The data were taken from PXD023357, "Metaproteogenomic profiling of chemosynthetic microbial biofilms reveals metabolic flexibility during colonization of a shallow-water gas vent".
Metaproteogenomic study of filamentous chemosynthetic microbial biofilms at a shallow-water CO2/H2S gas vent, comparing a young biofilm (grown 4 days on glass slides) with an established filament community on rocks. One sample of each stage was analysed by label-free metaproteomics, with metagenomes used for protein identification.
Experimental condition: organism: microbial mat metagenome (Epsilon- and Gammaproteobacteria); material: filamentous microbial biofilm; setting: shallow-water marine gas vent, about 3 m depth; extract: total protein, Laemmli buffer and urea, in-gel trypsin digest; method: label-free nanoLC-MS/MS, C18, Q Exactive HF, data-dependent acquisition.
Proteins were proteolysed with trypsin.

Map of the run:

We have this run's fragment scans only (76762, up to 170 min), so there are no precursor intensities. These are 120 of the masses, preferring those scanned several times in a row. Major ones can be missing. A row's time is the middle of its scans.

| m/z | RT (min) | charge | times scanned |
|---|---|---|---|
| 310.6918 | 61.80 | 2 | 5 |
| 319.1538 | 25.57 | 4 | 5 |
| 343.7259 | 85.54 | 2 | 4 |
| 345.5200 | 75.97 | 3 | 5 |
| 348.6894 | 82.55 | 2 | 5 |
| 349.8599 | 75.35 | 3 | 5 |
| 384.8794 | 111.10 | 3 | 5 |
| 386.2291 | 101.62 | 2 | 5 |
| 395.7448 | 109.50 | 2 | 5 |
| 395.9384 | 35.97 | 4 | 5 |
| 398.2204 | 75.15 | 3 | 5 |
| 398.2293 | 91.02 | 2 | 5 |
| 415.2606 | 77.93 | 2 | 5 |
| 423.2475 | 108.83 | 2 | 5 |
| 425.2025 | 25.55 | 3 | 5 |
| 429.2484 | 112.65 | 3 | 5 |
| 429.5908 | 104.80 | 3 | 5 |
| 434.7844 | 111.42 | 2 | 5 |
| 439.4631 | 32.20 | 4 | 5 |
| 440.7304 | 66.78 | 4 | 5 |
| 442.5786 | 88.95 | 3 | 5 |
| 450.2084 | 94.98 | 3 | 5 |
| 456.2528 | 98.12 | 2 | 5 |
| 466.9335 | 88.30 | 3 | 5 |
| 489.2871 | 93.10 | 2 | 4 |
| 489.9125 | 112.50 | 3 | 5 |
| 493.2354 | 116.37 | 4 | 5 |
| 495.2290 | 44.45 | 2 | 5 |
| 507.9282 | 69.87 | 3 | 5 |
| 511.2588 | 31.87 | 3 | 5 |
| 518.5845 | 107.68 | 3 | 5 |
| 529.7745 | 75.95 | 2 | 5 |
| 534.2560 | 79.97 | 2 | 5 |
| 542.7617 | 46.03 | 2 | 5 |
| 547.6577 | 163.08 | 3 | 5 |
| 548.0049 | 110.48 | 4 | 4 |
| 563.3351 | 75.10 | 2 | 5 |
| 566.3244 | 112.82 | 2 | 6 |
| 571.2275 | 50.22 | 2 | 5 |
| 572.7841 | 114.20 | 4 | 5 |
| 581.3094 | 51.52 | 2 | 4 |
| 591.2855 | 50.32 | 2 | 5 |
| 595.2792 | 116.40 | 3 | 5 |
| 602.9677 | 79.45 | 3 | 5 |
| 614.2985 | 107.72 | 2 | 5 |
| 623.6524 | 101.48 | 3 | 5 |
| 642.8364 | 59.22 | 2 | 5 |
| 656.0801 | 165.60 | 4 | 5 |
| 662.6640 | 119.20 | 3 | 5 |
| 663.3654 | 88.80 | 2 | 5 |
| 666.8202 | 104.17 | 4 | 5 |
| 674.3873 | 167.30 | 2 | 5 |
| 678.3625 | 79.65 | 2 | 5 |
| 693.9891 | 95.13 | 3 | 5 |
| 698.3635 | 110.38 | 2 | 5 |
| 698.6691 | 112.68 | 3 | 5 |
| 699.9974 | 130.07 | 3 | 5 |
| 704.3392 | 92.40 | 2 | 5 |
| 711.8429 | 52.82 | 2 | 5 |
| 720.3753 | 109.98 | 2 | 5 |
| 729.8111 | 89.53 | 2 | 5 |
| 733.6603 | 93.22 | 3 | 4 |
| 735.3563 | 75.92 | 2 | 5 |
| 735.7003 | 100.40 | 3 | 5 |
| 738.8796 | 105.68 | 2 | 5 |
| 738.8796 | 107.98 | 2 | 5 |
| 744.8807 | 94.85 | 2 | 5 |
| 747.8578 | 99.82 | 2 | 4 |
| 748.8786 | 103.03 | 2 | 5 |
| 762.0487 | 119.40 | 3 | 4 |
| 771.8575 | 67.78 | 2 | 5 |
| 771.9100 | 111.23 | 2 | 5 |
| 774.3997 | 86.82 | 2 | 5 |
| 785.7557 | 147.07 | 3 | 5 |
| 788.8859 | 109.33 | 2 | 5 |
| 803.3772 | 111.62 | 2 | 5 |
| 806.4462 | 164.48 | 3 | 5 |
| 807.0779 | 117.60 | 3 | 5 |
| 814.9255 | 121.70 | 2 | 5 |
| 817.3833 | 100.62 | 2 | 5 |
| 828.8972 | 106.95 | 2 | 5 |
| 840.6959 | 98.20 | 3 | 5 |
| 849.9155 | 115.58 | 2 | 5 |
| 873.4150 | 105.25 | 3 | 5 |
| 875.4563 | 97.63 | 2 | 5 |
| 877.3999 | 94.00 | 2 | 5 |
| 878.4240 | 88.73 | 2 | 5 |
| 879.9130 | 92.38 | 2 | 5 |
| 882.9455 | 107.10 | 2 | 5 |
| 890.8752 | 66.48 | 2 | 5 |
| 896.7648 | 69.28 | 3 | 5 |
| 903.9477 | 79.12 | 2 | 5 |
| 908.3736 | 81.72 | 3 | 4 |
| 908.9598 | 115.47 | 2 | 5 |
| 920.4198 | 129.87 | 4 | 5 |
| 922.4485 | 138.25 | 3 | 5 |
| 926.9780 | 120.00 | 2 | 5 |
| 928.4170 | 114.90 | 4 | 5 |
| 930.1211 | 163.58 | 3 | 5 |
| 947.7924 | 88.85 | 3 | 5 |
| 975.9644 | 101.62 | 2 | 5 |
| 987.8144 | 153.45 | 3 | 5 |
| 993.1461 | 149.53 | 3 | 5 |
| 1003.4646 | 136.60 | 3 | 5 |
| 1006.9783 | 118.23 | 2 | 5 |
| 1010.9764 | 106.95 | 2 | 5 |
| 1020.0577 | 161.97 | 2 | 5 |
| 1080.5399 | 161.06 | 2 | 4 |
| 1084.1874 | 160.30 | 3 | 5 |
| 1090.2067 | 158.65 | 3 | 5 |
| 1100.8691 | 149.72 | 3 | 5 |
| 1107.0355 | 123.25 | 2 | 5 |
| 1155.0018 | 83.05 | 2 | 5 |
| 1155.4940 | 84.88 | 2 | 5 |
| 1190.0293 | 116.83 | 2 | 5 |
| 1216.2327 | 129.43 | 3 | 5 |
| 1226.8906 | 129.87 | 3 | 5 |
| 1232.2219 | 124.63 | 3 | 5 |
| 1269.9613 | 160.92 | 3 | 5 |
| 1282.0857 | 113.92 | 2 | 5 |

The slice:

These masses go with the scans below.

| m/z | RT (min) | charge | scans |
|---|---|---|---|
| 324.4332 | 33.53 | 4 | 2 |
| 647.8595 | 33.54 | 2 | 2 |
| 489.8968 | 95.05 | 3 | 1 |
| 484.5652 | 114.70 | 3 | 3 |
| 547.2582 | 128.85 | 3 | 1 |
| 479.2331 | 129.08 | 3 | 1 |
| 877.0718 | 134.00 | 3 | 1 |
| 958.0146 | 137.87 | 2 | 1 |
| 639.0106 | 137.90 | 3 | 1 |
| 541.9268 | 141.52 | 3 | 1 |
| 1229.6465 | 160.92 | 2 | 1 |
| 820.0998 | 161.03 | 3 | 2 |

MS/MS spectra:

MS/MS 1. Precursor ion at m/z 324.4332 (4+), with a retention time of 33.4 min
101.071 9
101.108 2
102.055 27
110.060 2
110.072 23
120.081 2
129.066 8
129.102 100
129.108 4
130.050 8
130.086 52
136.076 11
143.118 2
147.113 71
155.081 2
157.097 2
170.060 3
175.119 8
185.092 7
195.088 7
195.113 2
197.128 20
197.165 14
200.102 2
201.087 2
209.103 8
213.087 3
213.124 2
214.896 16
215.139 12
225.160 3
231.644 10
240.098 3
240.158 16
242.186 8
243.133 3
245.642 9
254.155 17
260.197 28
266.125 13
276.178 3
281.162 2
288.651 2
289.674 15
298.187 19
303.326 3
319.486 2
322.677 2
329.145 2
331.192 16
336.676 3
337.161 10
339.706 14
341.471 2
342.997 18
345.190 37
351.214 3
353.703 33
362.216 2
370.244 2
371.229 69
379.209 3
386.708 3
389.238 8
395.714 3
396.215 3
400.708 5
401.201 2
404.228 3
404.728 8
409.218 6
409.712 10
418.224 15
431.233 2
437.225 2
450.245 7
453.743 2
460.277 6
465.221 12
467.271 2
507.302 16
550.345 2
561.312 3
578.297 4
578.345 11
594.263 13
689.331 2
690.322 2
Peptide call: KIAGHAQEAEIK
Reliability: high, 99%
Fragment annotation: imm. Q = 101.071, a1 = 101.108, imm. E = 102.055, imm. H = 110.072, internal AG = 129.066, y1-H2O = 129.102, y1-NH3 = 130.086, y1 = 147.113, internal GH = 195.088, internal AQ = 200.102, internal EA = 201.087, internal HA = 209.103, internal EI-CO = 215.139, b2-NH3 = 225.160, b2 = 242.186, internal EI = 243.133, b5-NH3^2 = 245.642, b5^2 = 254.155, y2 = 260.197, internal AGH = 266.125, b6-NH3^2 = 281.162, b6^2 = 289.674, internal AQE = 329.145, internal HAQ = 337.161, b7-NH3^2 = 345.190, b7^2 = 353.703, b4 = 370.244, y3-H2O = 371.229, internal IAGH = 379.209, y3 = 389.238, b8-H2O^2 = 409.218, b8-NH3^2 = 409.712, b8^2 = 418.224, b9^2 = 453.743, y4 = 460.277, b5 = 507.302, a6 = 550.345, b6-NH3 = 561.312, b6 = 578.345

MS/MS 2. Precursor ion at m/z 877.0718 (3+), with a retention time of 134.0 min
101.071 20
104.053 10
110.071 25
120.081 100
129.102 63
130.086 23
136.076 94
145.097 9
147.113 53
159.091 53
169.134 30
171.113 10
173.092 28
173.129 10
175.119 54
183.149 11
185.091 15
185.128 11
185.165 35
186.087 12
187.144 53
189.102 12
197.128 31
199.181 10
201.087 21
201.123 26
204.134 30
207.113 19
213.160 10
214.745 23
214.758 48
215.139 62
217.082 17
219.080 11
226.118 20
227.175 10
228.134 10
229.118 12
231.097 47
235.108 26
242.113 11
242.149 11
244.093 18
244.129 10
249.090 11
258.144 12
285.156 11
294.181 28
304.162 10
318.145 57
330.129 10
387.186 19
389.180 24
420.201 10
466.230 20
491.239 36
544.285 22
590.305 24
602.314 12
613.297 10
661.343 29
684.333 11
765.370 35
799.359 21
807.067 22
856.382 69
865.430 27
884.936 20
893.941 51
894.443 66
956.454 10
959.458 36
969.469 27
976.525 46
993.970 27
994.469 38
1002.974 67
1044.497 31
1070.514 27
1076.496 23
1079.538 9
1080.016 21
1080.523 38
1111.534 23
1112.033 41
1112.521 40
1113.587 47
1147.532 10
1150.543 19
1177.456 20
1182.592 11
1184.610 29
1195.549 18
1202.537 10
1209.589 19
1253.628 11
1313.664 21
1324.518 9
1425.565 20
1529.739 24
Peptide call: FSTAAM[+15.9949]SMGSISEEAHTTLAVAMNR
Reliability: high, 99%
Fragment annotation: imm. M = 104.053, imm. H = 110.071, imm. F = 120.081, y1 = 175.119, a2 = 207.113, internal TAA-H2O = 226.118, b2 = 235.108, internal AVA = 242.149, internal TAA = 244.129, internal GSI = 258.144, b3-H2O = 318.145, internal EEA = 330.129, b4-H2O = 389.180, y3 = 420.201, y4 = 491.239, y5 = 590.305, y6 = 661.343, y14^2 = 765.370, y16^2 = 865.430, y17-H2O^2 = 884.936, y17^2 = 893.941, y17^2 13C = 894.443, y18^2 = 959.458, y9 = 976.525, y19-H2O^2 = 993.970, y19-NH3^2 = 994.469, y19^2 = 1002.974, y20-CH4SO^2 = 1044.497, y20^2 = 1076.496, y10 = 1113.587, y22^2 = 1147.532, y11 = 1184.610, y12 = 1313.664, y14 = 1529.739
Probably co-isolated: EALDKLNAEQDDSMTLGDAFGDFK, 3+, precursor 877.40. Ions: y1 = 147.113, b2 = 201.087, y2 = 294.181, y4 = 466.230, y5 = 613.297, y6 = 684.333, y7 = 799.359, y8 = 856.382, y9 = 969.469, y10 = 1070.514

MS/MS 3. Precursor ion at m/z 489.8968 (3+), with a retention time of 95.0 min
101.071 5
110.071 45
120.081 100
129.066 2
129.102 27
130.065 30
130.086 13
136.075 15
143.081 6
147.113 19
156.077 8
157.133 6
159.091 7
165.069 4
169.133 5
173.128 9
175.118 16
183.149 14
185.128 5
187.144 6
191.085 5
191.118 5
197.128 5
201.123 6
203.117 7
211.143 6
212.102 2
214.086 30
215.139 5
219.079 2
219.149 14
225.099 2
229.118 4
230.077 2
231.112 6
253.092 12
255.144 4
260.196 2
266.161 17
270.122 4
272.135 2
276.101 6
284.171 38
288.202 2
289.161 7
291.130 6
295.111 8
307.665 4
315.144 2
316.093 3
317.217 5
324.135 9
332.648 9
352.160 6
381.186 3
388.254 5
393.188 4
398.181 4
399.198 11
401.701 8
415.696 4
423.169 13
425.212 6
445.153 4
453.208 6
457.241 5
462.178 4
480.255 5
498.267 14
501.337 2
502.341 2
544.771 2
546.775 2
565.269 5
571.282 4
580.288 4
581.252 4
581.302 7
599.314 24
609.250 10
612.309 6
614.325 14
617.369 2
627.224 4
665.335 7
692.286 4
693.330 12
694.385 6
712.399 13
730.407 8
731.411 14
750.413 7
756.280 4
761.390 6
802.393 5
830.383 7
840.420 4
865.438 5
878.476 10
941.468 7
Peptide call: FM[+15.9949]QWM[+15.9949]LTVDHK
Reliability: high, 99%
Fragment annotation: imm. Q = 101.071, imm. H = 110.071, imm. F = 120.081, y1-H2O = 129.102, y1-NH3 = 130.086, y1 = 147.113, imm. W = 159.091, b2-CH4SO = 231.112, y2-H2O = 266.161, y2 = 284.171, b2 = 295.111, internal VDH = 352.160, y3-H2O = 381.186, y3 = 399.198, b3 = 423.169, internal TVDH = 453.208, internal M[+15.9949]QW = 462.178, y4-H2O = 480.255, y4 = 498.267, a4 = 581.252, y5-H2O = 581.302, y5 = 599.314, b4 = 609.250, b5-CH4SO = 692.286, y6-H2O = 694.385, y6 = 712.399, b5 = 756.280

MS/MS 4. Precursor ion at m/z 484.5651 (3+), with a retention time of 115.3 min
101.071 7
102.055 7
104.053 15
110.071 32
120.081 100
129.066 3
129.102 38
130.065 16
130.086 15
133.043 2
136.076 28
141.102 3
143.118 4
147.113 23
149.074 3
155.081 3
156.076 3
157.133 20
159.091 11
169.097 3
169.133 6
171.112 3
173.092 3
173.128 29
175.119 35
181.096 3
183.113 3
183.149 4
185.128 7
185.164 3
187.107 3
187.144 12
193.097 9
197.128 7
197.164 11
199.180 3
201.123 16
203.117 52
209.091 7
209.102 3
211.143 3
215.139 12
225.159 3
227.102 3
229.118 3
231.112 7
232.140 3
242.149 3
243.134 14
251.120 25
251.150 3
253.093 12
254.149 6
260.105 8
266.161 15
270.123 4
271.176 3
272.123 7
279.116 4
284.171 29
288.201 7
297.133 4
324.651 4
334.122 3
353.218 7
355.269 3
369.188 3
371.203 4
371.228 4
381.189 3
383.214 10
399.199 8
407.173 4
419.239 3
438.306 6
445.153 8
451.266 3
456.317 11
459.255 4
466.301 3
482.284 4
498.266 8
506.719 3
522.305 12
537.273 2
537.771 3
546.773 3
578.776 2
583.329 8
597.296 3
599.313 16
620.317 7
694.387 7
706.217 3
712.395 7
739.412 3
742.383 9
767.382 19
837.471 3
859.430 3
Compared with scan 3, this peptide measures about 16.00 Da lighter. Shared peaks include that scan's y1, y2, y3, y4, y5 and y6. Moved by the same mass: that scan's b2 to 279.116, b3 to 407.173.
Peptide call: FMQWM[+15.9949]LTVDHK
Reliability: high, 99%
Fragment annotation: imm. Q = 101.071, imm. M = 104.053, imm. H = 110.071, imm. F = 120.081, y1-H2O = 129.102, y1-NH3 = 130.086, y1 = 147.113, imm. W = 159.091, a2 = 251.120, y2-H2O = 266.161, b2 = 279.116, y2 = 284.171, y3-H2O = 381.189, y3 = 399.199, b3 = 407.173, y4 = 498.266, y9-NH3^2 = 578.776, y5 = 599.313, y6-H2O = 694.387, y6 = 712.395, y7 = 859.430

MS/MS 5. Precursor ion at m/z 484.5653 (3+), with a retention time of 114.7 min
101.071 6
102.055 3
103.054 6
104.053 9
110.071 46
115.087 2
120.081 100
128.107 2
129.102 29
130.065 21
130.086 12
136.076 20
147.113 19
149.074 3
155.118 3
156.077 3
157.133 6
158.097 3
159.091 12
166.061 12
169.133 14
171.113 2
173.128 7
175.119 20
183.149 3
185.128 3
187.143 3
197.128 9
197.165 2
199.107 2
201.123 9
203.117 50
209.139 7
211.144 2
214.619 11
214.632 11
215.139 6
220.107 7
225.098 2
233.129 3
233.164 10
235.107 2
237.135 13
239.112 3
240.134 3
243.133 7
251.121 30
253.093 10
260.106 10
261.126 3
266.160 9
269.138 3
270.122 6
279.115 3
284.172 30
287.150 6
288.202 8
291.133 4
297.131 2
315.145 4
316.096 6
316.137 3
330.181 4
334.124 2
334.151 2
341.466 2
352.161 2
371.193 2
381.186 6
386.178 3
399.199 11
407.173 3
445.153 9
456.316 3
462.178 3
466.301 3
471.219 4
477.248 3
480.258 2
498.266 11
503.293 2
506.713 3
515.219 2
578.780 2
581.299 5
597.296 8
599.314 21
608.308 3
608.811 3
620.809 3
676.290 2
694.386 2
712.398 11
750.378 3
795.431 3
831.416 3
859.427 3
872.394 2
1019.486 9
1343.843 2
The same precursor as scan 4. Shared peaks include that scan's b3, y1, y2, y3, y4, y5, y6 and y7.
Peptide call: FMQWM[+15.9949]LTVDHK
Reliability: high, 99%
Fragment annotation: imm. Q = 101.071, imm. M = 104.053, imm. H = 110.071, imm. F = 120.081, y1-H2O = 129.102, y1-NH3 = 130.086, y1 = 147.113, imm. W = 159.091, internal TV-CO = 173.128, internal LT-CO = 187.143, internal LT-H2O = 197.128, internal TV = 201.123, internal LT = 215.139, internal DH-CO = 225.098, internal M[+15.9949]L-CO = 233.129, a2 = 251.121, internal DH = 253.093, internal MQ = 260.106, internal M[+15.9949]L = 261.126, y2-H2O = 266.160, b2 = 279.115, y2 = 284.172, internal QW-CO = 287.150, internal QW = 315.145, internal WM[+15.9949] = 334.124, internal VDH = 352.161, y3-H2O = 381.186, y3 = 399.199, b3 = 407.173, internal QWM[+15.9949] = 462.178, y4-H2O = 480.258, y4 = 498.266, y9-NH3^2 = 578.780, y5-H2O = 581.299, y5 = 599.314, b5-CH4SO = 676.290, y6-H2O = 694.386, y6 = 712.398, y7-CH4SO = 795.431, y7 = 859.427

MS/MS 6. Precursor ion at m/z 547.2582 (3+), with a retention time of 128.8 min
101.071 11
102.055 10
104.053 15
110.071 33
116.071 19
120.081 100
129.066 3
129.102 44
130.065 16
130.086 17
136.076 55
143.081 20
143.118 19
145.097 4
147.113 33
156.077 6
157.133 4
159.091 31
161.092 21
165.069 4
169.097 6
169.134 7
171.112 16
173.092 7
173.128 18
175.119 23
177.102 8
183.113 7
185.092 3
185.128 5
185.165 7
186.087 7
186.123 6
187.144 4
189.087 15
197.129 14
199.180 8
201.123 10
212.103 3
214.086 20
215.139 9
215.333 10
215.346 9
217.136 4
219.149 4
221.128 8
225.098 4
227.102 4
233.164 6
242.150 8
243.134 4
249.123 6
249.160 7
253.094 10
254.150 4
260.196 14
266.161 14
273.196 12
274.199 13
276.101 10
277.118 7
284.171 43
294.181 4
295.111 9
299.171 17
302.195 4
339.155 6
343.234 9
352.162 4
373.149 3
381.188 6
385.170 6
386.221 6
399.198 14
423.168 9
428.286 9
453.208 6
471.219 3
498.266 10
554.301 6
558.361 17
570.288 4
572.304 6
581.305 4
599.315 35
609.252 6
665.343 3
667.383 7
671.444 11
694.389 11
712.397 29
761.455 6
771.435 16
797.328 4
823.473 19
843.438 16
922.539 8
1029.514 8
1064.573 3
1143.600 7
Relative to scan 3, the neutral mass is about 172.08 Da heavier. The peaks in common include that scan's y1, y2, y3, y4, y5 and y6.
Peptide call: STFM[+15.9949]QWMLTVDHK
Reliability: high, 99%
Fragment annotation: imm. Q = 101.071, imm. M = 104.053, imm. H = 110.071, imm. F = 120.081, y1-H2O = 129.102, y1-NH3 = 130.086, y1 = 147.113, imm. W = 159.091, a2 = 161.092, b2 = 189.087, y2-H2O = 266.161, y2 = 284.171, internal VDH = 352.162, y3-H2O = 381.188, y3 = 399.198, internal FM[+15.9949]Q = 423.168, internal TVDH = 453.208, y4 = 498.266, y9-H2O^2 = 570.288, y5-H2O = 581.305, y5 = 599.315, internal FM[+15.9949]QW = 609.252, y6-H2O = 694.389, y6 = 712.397, b6 = 797.328, y7 = 843.438, y8 = 1029.514

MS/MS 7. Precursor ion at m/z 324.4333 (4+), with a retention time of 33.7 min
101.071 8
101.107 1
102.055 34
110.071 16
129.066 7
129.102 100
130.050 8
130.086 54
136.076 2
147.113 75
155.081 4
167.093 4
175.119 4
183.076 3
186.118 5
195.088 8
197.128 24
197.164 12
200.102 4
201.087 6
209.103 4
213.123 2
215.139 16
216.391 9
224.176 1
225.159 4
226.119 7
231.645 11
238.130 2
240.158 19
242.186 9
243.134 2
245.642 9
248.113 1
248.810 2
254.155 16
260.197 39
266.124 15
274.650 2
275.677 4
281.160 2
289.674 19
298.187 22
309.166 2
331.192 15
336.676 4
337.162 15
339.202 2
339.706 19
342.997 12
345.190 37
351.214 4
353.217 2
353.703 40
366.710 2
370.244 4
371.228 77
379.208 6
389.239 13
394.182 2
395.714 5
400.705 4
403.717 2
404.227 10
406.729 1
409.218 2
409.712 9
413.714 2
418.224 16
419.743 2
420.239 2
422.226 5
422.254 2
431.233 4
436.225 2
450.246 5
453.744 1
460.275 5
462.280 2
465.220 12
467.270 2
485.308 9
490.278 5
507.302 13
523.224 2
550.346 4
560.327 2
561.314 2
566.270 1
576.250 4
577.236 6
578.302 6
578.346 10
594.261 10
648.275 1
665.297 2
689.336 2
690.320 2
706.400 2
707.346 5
The same precursor as scan 1 and at about the same time. Recurring here: scan 1's b6^2, b7^2, b8^2, b9^2, y1, y2, y3 and y4.
Peptide call: KIAGHAQEAEIK
Reliability: high, 99%
Fragment annotation: imm. Q = 101.071, a1 = 101.107, imm. E = 102.055, imm. H = 110.071, internal AG = 129.066, y1-H2O = 129.102, y1-NH3 = 130.086, y1 = 147.113, internal GH-CO = 167.093, internal EA-H2O = 183.076, y3-H2O^2 = 186.118, internal GH = 195.088, internal AQ = 200.102, internal EA = 201.087, internal HA = 209.103, internal EI-CO = 215.139, b2-H2O = 224.176, b2-NH3 = 225.159, b2 = 242.186, internal EI = 243.134, b5-NH3^2 = 245.642, b5^2 = 254.155, y2 = 260.197, internal AGH = 266.124, b6-NH3^2 = 281.160, b6^2 = 289.674, internal HAQ = 337.162, b7-NH3^2 = 345.190, b4-NH3 = 353.217, b7^2 = 353.703, b4 = 370.244, y3-H2O = 371.228, internal IAGH = 379.208, y3 = 389.239, internal GHAQ = 394.182, b8-H2O^2 = 409.218, b8-NH3^2 = 409.712, b8^2 = 418.224, b9^2 = 453.744, y4 = 460.275, b5-NH3 = 490.278, b5 = 507.302, b6-H2O = 560.327, b6-NH3 = 561.314, b7 = 706.400

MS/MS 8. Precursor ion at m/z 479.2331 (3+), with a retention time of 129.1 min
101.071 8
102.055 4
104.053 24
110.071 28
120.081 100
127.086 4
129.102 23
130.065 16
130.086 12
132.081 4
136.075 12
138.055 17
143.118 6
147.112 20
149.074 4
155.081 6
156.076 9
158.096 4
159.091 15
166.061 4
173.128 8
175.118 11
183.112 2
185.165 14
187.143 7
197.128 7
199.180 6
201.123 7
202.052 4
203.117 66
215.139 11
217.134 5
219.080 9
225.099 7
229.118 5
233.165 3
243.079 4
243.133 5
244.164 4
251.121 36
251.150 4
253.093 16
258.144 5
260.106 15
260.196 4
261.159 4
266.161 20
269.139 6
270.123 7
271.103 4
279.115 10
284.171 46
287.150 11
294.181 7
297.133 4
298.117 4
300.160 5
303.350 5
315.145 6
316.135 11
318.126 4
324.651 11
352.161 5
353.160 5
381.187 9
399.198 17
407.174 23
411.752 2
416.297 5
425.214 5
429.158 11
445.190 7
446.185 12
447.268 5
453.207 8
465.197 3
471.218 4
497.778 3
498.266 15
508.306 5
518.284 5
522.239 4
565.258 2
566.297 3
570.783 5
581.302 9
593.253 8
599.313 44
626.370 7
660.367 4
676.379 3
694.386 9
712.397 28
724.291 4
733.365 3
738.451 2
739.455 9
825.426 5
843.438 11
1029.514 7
Relative to scan 4, the neutral mass is about 16.00 Da lighter. Recurring here: scan 4's b2, b3, y1, y2, y3, y4, y5 and y6. Shifted by that mass: scan 4's y7 to 843.438.
Peptide call: FMQWMLTVDHK
Reliability: high, 99%
Fragment annotation: imm. Q = 101.071, imm. M = 104.053, imm. H = 110.071, imm. F = 120.081, y1-H2O = 129.102, y1-NH3 = 130.086, y1 = 147.112, imm. W = 159.091, internal TV-CO = 173.128, internal TV-H2O = 183.112, internal LT-CO = 187.143, internal LT-H2O = 197.128, internal TV = 201.123, internal LT = 215.139, internal DH-CO = 225.099, a2 = 251.121, internal DH = 253.093, internal MQ = 260.106, y2-H2O = 266.161, b2 = 279.115, y2 = 284.171, internal QW-CO = 287.150, y5^2 = 300.160, internal QW = 315.145, internal WM = 318.126, internal VDH = 352.161, y3-H2O = 381.187, y3 = 399.198, b3 = 407.174, internal MQW = 446.185, internal TVDH = 453.207, y4 = 498.266, a4 = 565.258, y9-NH3^2 = 570.783, y5-H2O = 581.302, b4 = 593.253, y5 = 599.313, y6-H2O = 694.386, y6 = 712.397, b5 = 724.291, y7-H2O = 825.426, y7 = 843.438, y8 = 1029.514

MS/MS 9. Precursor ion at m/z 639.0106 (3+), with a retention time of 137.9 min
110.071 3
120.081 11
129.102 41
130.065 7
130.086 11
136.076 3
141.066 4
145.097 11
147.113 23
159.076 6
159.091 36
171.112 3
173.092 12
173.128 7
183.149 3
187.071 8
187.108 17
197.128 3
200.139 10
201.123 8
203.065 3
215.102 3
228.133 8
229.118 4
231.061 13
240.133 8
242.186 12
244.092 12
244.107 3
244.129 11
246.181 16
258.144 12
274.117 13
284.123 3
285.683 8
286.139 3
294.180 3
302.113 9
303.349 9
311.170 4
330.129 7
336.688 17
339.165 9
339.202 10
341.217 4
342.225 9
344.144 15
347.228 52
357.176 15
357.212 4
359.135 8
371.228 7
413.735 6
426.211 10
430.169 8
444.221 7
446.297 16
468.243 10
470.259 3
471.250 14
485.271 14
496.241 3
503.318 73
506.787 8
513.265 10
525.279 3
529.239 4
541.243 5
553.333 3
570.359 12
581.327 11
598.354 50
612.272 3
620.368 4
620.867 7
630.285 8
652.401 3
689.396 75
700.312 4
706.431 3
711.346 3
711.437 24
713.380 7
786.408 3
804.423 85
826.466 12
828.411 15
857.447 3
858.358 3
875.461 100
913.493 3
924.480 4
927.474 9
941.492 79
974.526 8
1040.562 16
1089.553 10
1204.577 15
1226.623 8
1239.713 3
Peptide call: LKENIIDDVADWGVTVK
Reliability: high, 99%
Fragment annotation: y1-H2O = 129.102, y1-NH3 = 130.086, y1 = 147.113, internal AD-CO = 159.076, imm. W = 159.091, internal VA = 171.112, internal VT-CO = 173.128, internal AD = 187.071, internal DV-CO = 187.108, internal NI-CO = 200.139, internal VT = 201.123, internal DD-CO = 203.065, internal DV = 215.102, internal NI = 228.133, internal ID = 229.118, internal DD = 231.061, internal KE-H2O = 240.133, b2 = 242.186, internal EN = 244.092, internal WG = 244.107, y2 = 246.181, internal KE = 258.144, internal DW-CO = 274.117, internal DVA = 286.139, internal DW = 302.113, internal DDV = 330.129, y6-NH3^2 = 336.688, internal ENI-H2O = 339.165, internal NII = 341.217, internal IDD = 344.144, y3 = 347.228, internal ENI = 357.176, internal GVTV = 357.212, internal DWG = 359.135, b3 = 371.228, b7^2 = 413.735, internal ADWG = 430.169, internal WGVT = 444.221, y4 = 446.297, b4-NH3 = 468.243, internal ENII = 470.259, b8^2 = 471.250, b4 = 485.271, y5 = 503.318, a5 = 570.359, b5-NH3 = 581.327, b5 = 598.354, y6 = 689.396, b6 = 711.437, y7-H2O = 786.408, y7 = 804.423, b7 = 826.466, y15-H2O^2 = 828.411, y8-H2O = 857.447, y8 = 875.461, a8 = 913.493, b8 = 941.492, y9 = 974.526, b9 = 1040.562, y10 = 1089.553, y11 = 1204.577, b11 = 1226.623

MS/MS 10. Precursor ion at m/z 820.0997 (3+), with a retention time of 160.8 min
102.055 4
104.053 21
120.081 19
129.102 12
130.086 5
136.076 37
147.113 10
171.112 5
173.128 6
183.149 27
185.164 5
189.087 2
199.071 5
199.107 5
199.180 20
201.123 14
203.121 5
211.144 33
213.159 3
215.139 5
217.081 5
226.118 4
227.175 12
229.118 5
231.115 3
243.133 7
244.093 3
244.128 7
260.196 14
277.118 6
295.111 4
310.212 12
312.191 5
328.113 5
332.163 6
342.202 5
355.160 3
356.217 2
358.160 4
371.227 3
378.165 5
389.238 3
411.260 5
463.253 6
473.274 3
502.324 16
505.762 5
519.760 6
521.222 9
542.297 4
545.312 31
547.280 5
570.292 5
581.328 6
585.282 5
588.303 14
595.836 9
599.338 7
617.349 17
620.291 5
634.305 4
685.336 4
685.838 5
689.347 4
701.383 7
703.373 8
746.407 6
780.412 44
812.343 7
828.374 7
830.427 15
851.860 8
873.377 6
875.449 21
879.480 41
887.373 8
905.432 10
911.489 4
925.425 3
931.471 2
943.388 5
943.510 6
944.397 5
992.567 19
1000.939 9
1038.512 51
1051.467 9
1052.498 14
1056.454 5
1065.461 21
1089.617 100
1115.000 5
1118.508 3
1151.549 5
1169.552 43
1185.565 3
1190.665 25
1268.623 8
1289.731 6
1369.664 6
Peptide call: LLDKEFEYMVTPLVYDLELK
Reliability: high, 99%
Fragment annotation: imm. E = 102.055, imm. M = 104.053, imm. F = 120.081, y1-H2O = 129.102, y1-NH3 = 130.086, imm. Y = 136.076, y1 = 147.113, internal TP-CO = 171.112, internal VT-CO = 173.128, internal PL-CO = 183.149, internal LV-CO = 185.164, internal TP = 199.107, a2 = 199.180, internal VT = 201.123, internal MV-CO = 203.121, internal PL = 211.144, internal LV = 213.159, internal LE-CO = 215.139, b2 = 227.175, internal LD = 229.118, internal MV = 231.115, internal LE = 243.133, internal DK = 244.128, y2 = 260.196, internal EF = 277.118, internal YM = 295.111, internal PLV = 310.212, internal TPL = 312.191, internal MVT = 332.163, b3 = 342.202, internal LEL = 356.217, internal DLE = 358.160, y3-H2O = 371.227, internal VYD = 378.165, y3 = 389.238, internal VTPL = 411.260, internal PLVY = 473.274, y4 = 502.324, b8^2 = 519.760, internal YDLE = 521.222, y9^2 = 545.312, b5-H2O = 581.328, b9^2 = 585.282, internal PLVYD = 588.303, y10^2 = 595.836, b5 = 599.338, y5 = 617.349, b11^2 = 685.336, b11^2 13C = 685.838, internal PLVYDL = 701.383, b6 = 746.407, y6 = 780.412, b7 = 875.449, y7 = 879.480, y8 = 992.567, b8 = 1038.512, y9 = 1089.617, b9-H2O = 1151.549, b9 = 1169.552, y10 = 1190.665, b10 = 1268.623, y11 = 1289.731, b11 = 1369.664

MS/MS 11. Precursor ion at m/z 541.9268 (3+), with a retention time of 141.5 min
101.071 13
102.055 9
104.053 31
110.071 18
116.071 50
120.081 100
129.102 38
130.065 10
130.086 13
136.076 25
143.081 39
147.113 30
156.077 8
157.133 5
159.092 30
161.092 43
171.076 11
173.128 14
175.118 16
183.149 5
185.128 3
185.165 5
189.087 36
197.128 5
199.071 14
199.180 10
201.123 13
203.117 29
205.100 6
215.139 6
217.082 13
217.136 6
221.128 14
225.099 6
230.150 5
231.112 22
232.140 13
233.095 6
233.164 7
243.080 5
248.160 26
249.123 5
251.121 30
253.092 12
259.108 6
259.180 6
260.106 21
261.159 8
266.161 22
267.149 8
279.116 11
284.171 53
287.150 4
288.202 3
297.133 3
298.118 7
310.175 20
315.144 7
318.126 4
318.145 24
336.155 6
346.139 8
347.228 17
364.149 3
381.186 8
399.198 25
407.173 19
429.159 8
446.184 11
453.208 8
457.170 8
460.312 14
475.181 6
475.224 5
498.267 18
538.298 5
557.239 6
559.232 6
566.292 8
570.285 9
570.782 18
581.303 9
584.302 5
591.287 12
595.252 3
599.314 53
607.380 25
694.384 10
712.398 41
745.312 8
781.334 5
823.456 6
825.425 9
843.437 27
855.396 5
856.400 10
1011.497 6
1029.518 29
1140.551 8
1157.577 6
Compared with scan 6, the neutral mass is about 15.99 Da lighter. Shared peaks include that scan's y1, y2, y3, y4, y5, y6, y7 and y8. Shifted by that mass: scan 6's b6 to 781.334.
Peptide call: STFMQWMLTVDHK
Reliability: high, 99%
Fragment annotation: imm. Q = 101.071, imm. M = 104.053, imm. H = 110.071, imm. F = 120.081, y1-H2O = 129.102, y1-NH3 = 130.086, y1 = 147.113, imm. W = 159.092, a2 = 161.092, b2-H2O = 171.076, internal TV-CO = 173.128, b2 = 189.087, internal LT-H2O = 197.128, internal TV = 201.123, internal LT = 215.139, internal TF-CO = 221.128, internal DH-CO = 225.099, internal TF-H2O = 231.112, internal TF = 249.123, internal FM-CO = 251.121, internal DH = 253.092, internal MQ = 260.106, y2-H2O = 266.161, internal FM = 279.116, y2 = 284.171, internal QW-CO = 287.150, internal QW = 315.144, internal WM = 318.126, b3-H2O = 318.145, b3 = 336.155, y3-H2O = 381.186, y3 = 399.198, internal FMQ = 407.173, internal MQW = 446.184, internal TVDH = 453.208, y4 = 498.267, y9-H2O^2 = 570.285, y9-NH3^2 = 570.782, y5-H2O = 581.303, b5 = 595.252, y5 = 599.314, y6-H2O = 694.384, y6 = 712.398, b6 = 781.334, y7-H2O = 825.425, y7 = 843.437, y8 = 1029.518, y9-NH3 = 1140.551, y9 = 1157.577

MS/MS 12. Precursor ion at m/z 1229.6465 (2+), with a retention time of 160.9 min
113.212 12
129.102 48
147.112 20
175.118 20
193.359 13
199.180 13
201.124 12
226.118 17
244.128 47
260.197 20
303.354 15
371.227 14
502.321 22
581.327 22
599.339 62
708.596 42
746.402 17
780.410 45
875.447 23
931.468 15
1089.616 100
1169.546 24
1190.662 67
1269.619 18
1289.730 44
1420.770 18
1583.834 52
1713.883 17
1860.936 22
Same neutral mass as scan 10, at another charge and at about the same time. Shared peaks include scan 10's b9, y1, y2, y4, y6, y9, y10 and y11.
Peptide call: LLDKEFEYMVTPLVYDLELK
Reliability: high, 99%
Fragment annotation: y1-H2O = 129.102, y1 = 147.112, a2 = 199.180, internal VT = 201.124, internal DK = 244.128, y2 = 260.197, y3-H2O = 371.227, y4 = 502.321, b5-H2O = 581.327, b5 = 599.339, b6 = 746.402, y6 = 780.410, b7 = 875.447, y9 = 1089.616, b9 = 1169.546, y10 = 1190.662, y11 = 1289.730, y12 = 1420.770, y13 = 1583.834

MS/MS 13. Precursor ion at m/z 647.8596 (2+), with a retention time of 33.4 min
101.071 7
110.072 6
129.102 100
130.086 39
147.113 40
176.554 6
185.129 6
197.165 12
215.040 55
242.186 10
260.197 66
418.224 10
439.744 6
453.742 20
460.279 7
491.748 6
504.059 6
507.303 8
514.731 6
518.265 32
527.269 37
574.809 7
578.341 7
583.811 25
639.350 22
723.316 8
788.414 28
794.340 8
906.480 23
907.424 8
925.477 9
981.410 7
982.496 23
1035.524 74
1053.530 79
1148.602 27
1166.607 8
The same neutral mass as scan 7, at another charge and at about the same time. The peaks in common include scan 7's b2, b5, b8^2, b9^2, y1, y2 and y4.
Peptide call: KIAGHAQEAEIK
Reliability: high, 99%
Fragment annotation: imm. Q = 101.071, imm. H = 110.072, y1-H2O = 129.102, y1-NH3 = 130.086, y1 = 147.113, internal IA = 185.129, b2 = 242.186, y2 = 260.197, b8^2 = 418.224, b9^2 = 453.742, y4 = 460.279, y9^2 = 491.748, b5 = 507.303, b10^2 = 518.265, y10^2 = 527.269, b11^2 = 574.809, b6 = 578.341, y11^2 = 583.811, parent-NH3^2 = 639.350, y7 = 788.414, b9 = 906.480, y8 = 925.477, y9 = 982.496, b10 = 1035.524, y10 = 1053.530, b11 = 1148.602, y11 = 1166.607

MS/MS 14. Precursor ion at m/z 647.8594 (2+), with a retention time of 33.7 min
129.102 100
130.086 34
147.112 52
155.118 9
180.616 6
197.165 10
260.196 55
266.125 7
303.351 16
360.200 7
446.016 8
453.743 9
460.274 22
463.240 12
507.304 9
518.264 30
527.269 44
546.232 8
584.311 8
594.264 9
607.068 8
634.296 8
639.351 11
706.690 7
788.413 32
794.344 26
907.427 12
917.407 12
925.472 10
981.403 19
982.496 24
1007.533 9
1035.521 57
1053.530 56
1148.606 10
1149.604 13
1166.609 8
The same neutral mass as scan 7, at another charge and at about the same time. The peaks in common include that scan's b5, b9^2, y1, y2 and y4.
Peptide call: KIAGHAQEAEIK
Reliability: high, 99%
Fragment annotation: y1-H2O = 129.102, y1-NH3 = 130.086, y1 = 147.112, y2 = 260.196, internal AGH = 266.125, b9^2 = 453.743, y4 = 460.274, y8^2 = 463.240, b5 = 507.304, b10^2 = 518.264, y10^2 = 527.269, parent-NH3^2 = 639.351, y7 = 788.413, y8 = 925.472, y9 = 982.496, b10 = 1035.521, y10 = 1053.530, b11 = 1148.606, b11 13C = 1149.604, y11 = 1166.609

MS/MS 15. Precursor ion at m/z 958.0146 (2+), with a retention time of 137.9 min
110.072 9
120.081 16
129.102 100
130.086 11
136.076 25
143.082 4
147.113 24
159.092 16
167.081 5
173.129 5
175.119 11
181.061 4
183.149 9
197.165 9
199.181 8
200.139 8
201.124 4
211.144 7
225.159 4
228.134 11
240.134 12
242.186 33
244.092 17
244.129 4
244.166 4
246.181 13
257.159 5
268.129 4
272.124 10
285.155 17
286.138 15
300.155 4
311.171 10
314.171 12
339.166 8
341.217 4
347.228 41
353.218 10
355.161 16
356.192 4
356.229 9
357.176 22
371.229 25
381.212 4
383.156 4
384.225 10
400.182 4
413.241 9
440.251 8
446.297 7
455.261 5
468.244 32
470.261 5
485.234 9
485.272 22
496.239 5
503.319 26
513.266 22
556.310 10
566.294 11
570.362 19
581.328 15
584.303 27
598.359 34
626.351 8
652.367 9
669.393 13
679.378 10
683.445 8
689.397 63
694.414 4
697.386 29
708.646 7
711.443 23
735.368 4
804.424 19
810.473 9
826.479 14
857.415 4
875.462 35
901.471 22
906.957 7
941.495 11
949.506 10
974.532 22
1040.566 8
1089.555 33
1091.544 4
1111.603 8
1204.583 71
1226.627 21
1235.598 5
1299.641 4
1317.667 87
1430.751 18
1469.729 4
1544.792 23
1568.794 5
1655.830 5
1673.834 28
The same neutral mass as scan 9, at another charge and at about the same time. Shared peaks include that scan's y4, y5, y6, y7, y8, y9, y10 and y11.
Peptide call: LKENIIDDVADWGVTVK
Reliability: high, 99%
Fragment annotation: y1-H2O = 129.102, y1-NH3 = 130.086, y1 = 147.113, imm. W = 159.092, internal VT-CO = 173.129, internal NI-CO = 200.139, internal VT = 201.124, b2-NH3 = 225.159, internal NI = 228.134, b2 = 242.186, internal EN = 244.092, y2 = 246.181, internal DVA = 286.138, internal ENI-H2O = 339.166, internal NII = 341.217, y3 = 347.228, b3-H2O = 353.218, internal ENI = 357.176, b3 = 371.229, y4 = 446.297, b4-NH3 = 468.244, internal ENII = 470.261, b4 = 485.272, y5 = 503.319, a5 = 570.362, b5-NH3 = 581.328, b5 = 598.359, a6 = 683.445, y6 = 689.397, b6-NH3 = 694.414, b6 = 711.443, b13^2 = 735.368, y7 = 804.424, y8 = 875.462, y16^2 = 901.471, b8 = 941.495, parent-NH3^2 = 949.506, y9 = 974.532, b9 = 1040.566, y10 = 1089.555, b10 = 1111.603, y11 = 1204.583, b11 = 1226.627, y12 = 1317.667, y13 = 1430.751, b13 = 1469.729, y14 = 1544.792, b14 = 1568.794, y15-H2O = 1655.830, y15 = 1673.834

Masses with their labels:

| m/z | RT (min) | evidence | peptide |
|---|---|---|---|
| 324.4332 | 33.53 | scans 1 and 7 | KIAGHAQEAEIK |
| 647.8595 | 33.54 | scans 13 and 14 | KIAGHAQEAEIK |
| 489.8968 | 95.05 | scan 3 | FM[+15.9949]QWM[+15.9949]LTVDHK |
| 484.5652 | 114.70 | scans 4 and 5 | FMQWM[+15.9949]LTVDHK |
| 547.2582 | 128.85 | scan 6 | STFM[+15.9949]QWMLTVDHK |
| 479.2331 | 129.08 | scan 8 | FMQWMLTVDHK |
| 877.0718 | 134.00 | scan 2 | FSTAAM[+15.9949]SMGSISEEAHTTLAVAMNR |
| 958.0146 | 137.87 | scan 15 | LKENIIDDVADWGVTVK |
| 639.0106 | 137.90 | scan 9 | LKENIIDDVADWGVTVK |
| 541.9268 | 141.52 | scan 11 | STFMQWMLTVDHK |
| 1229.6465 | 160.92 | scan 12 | LLDKEFEYMVTPLVYDLELK |
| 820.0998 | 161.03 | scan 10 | LLDKEFEYMVTPLVYDLELK |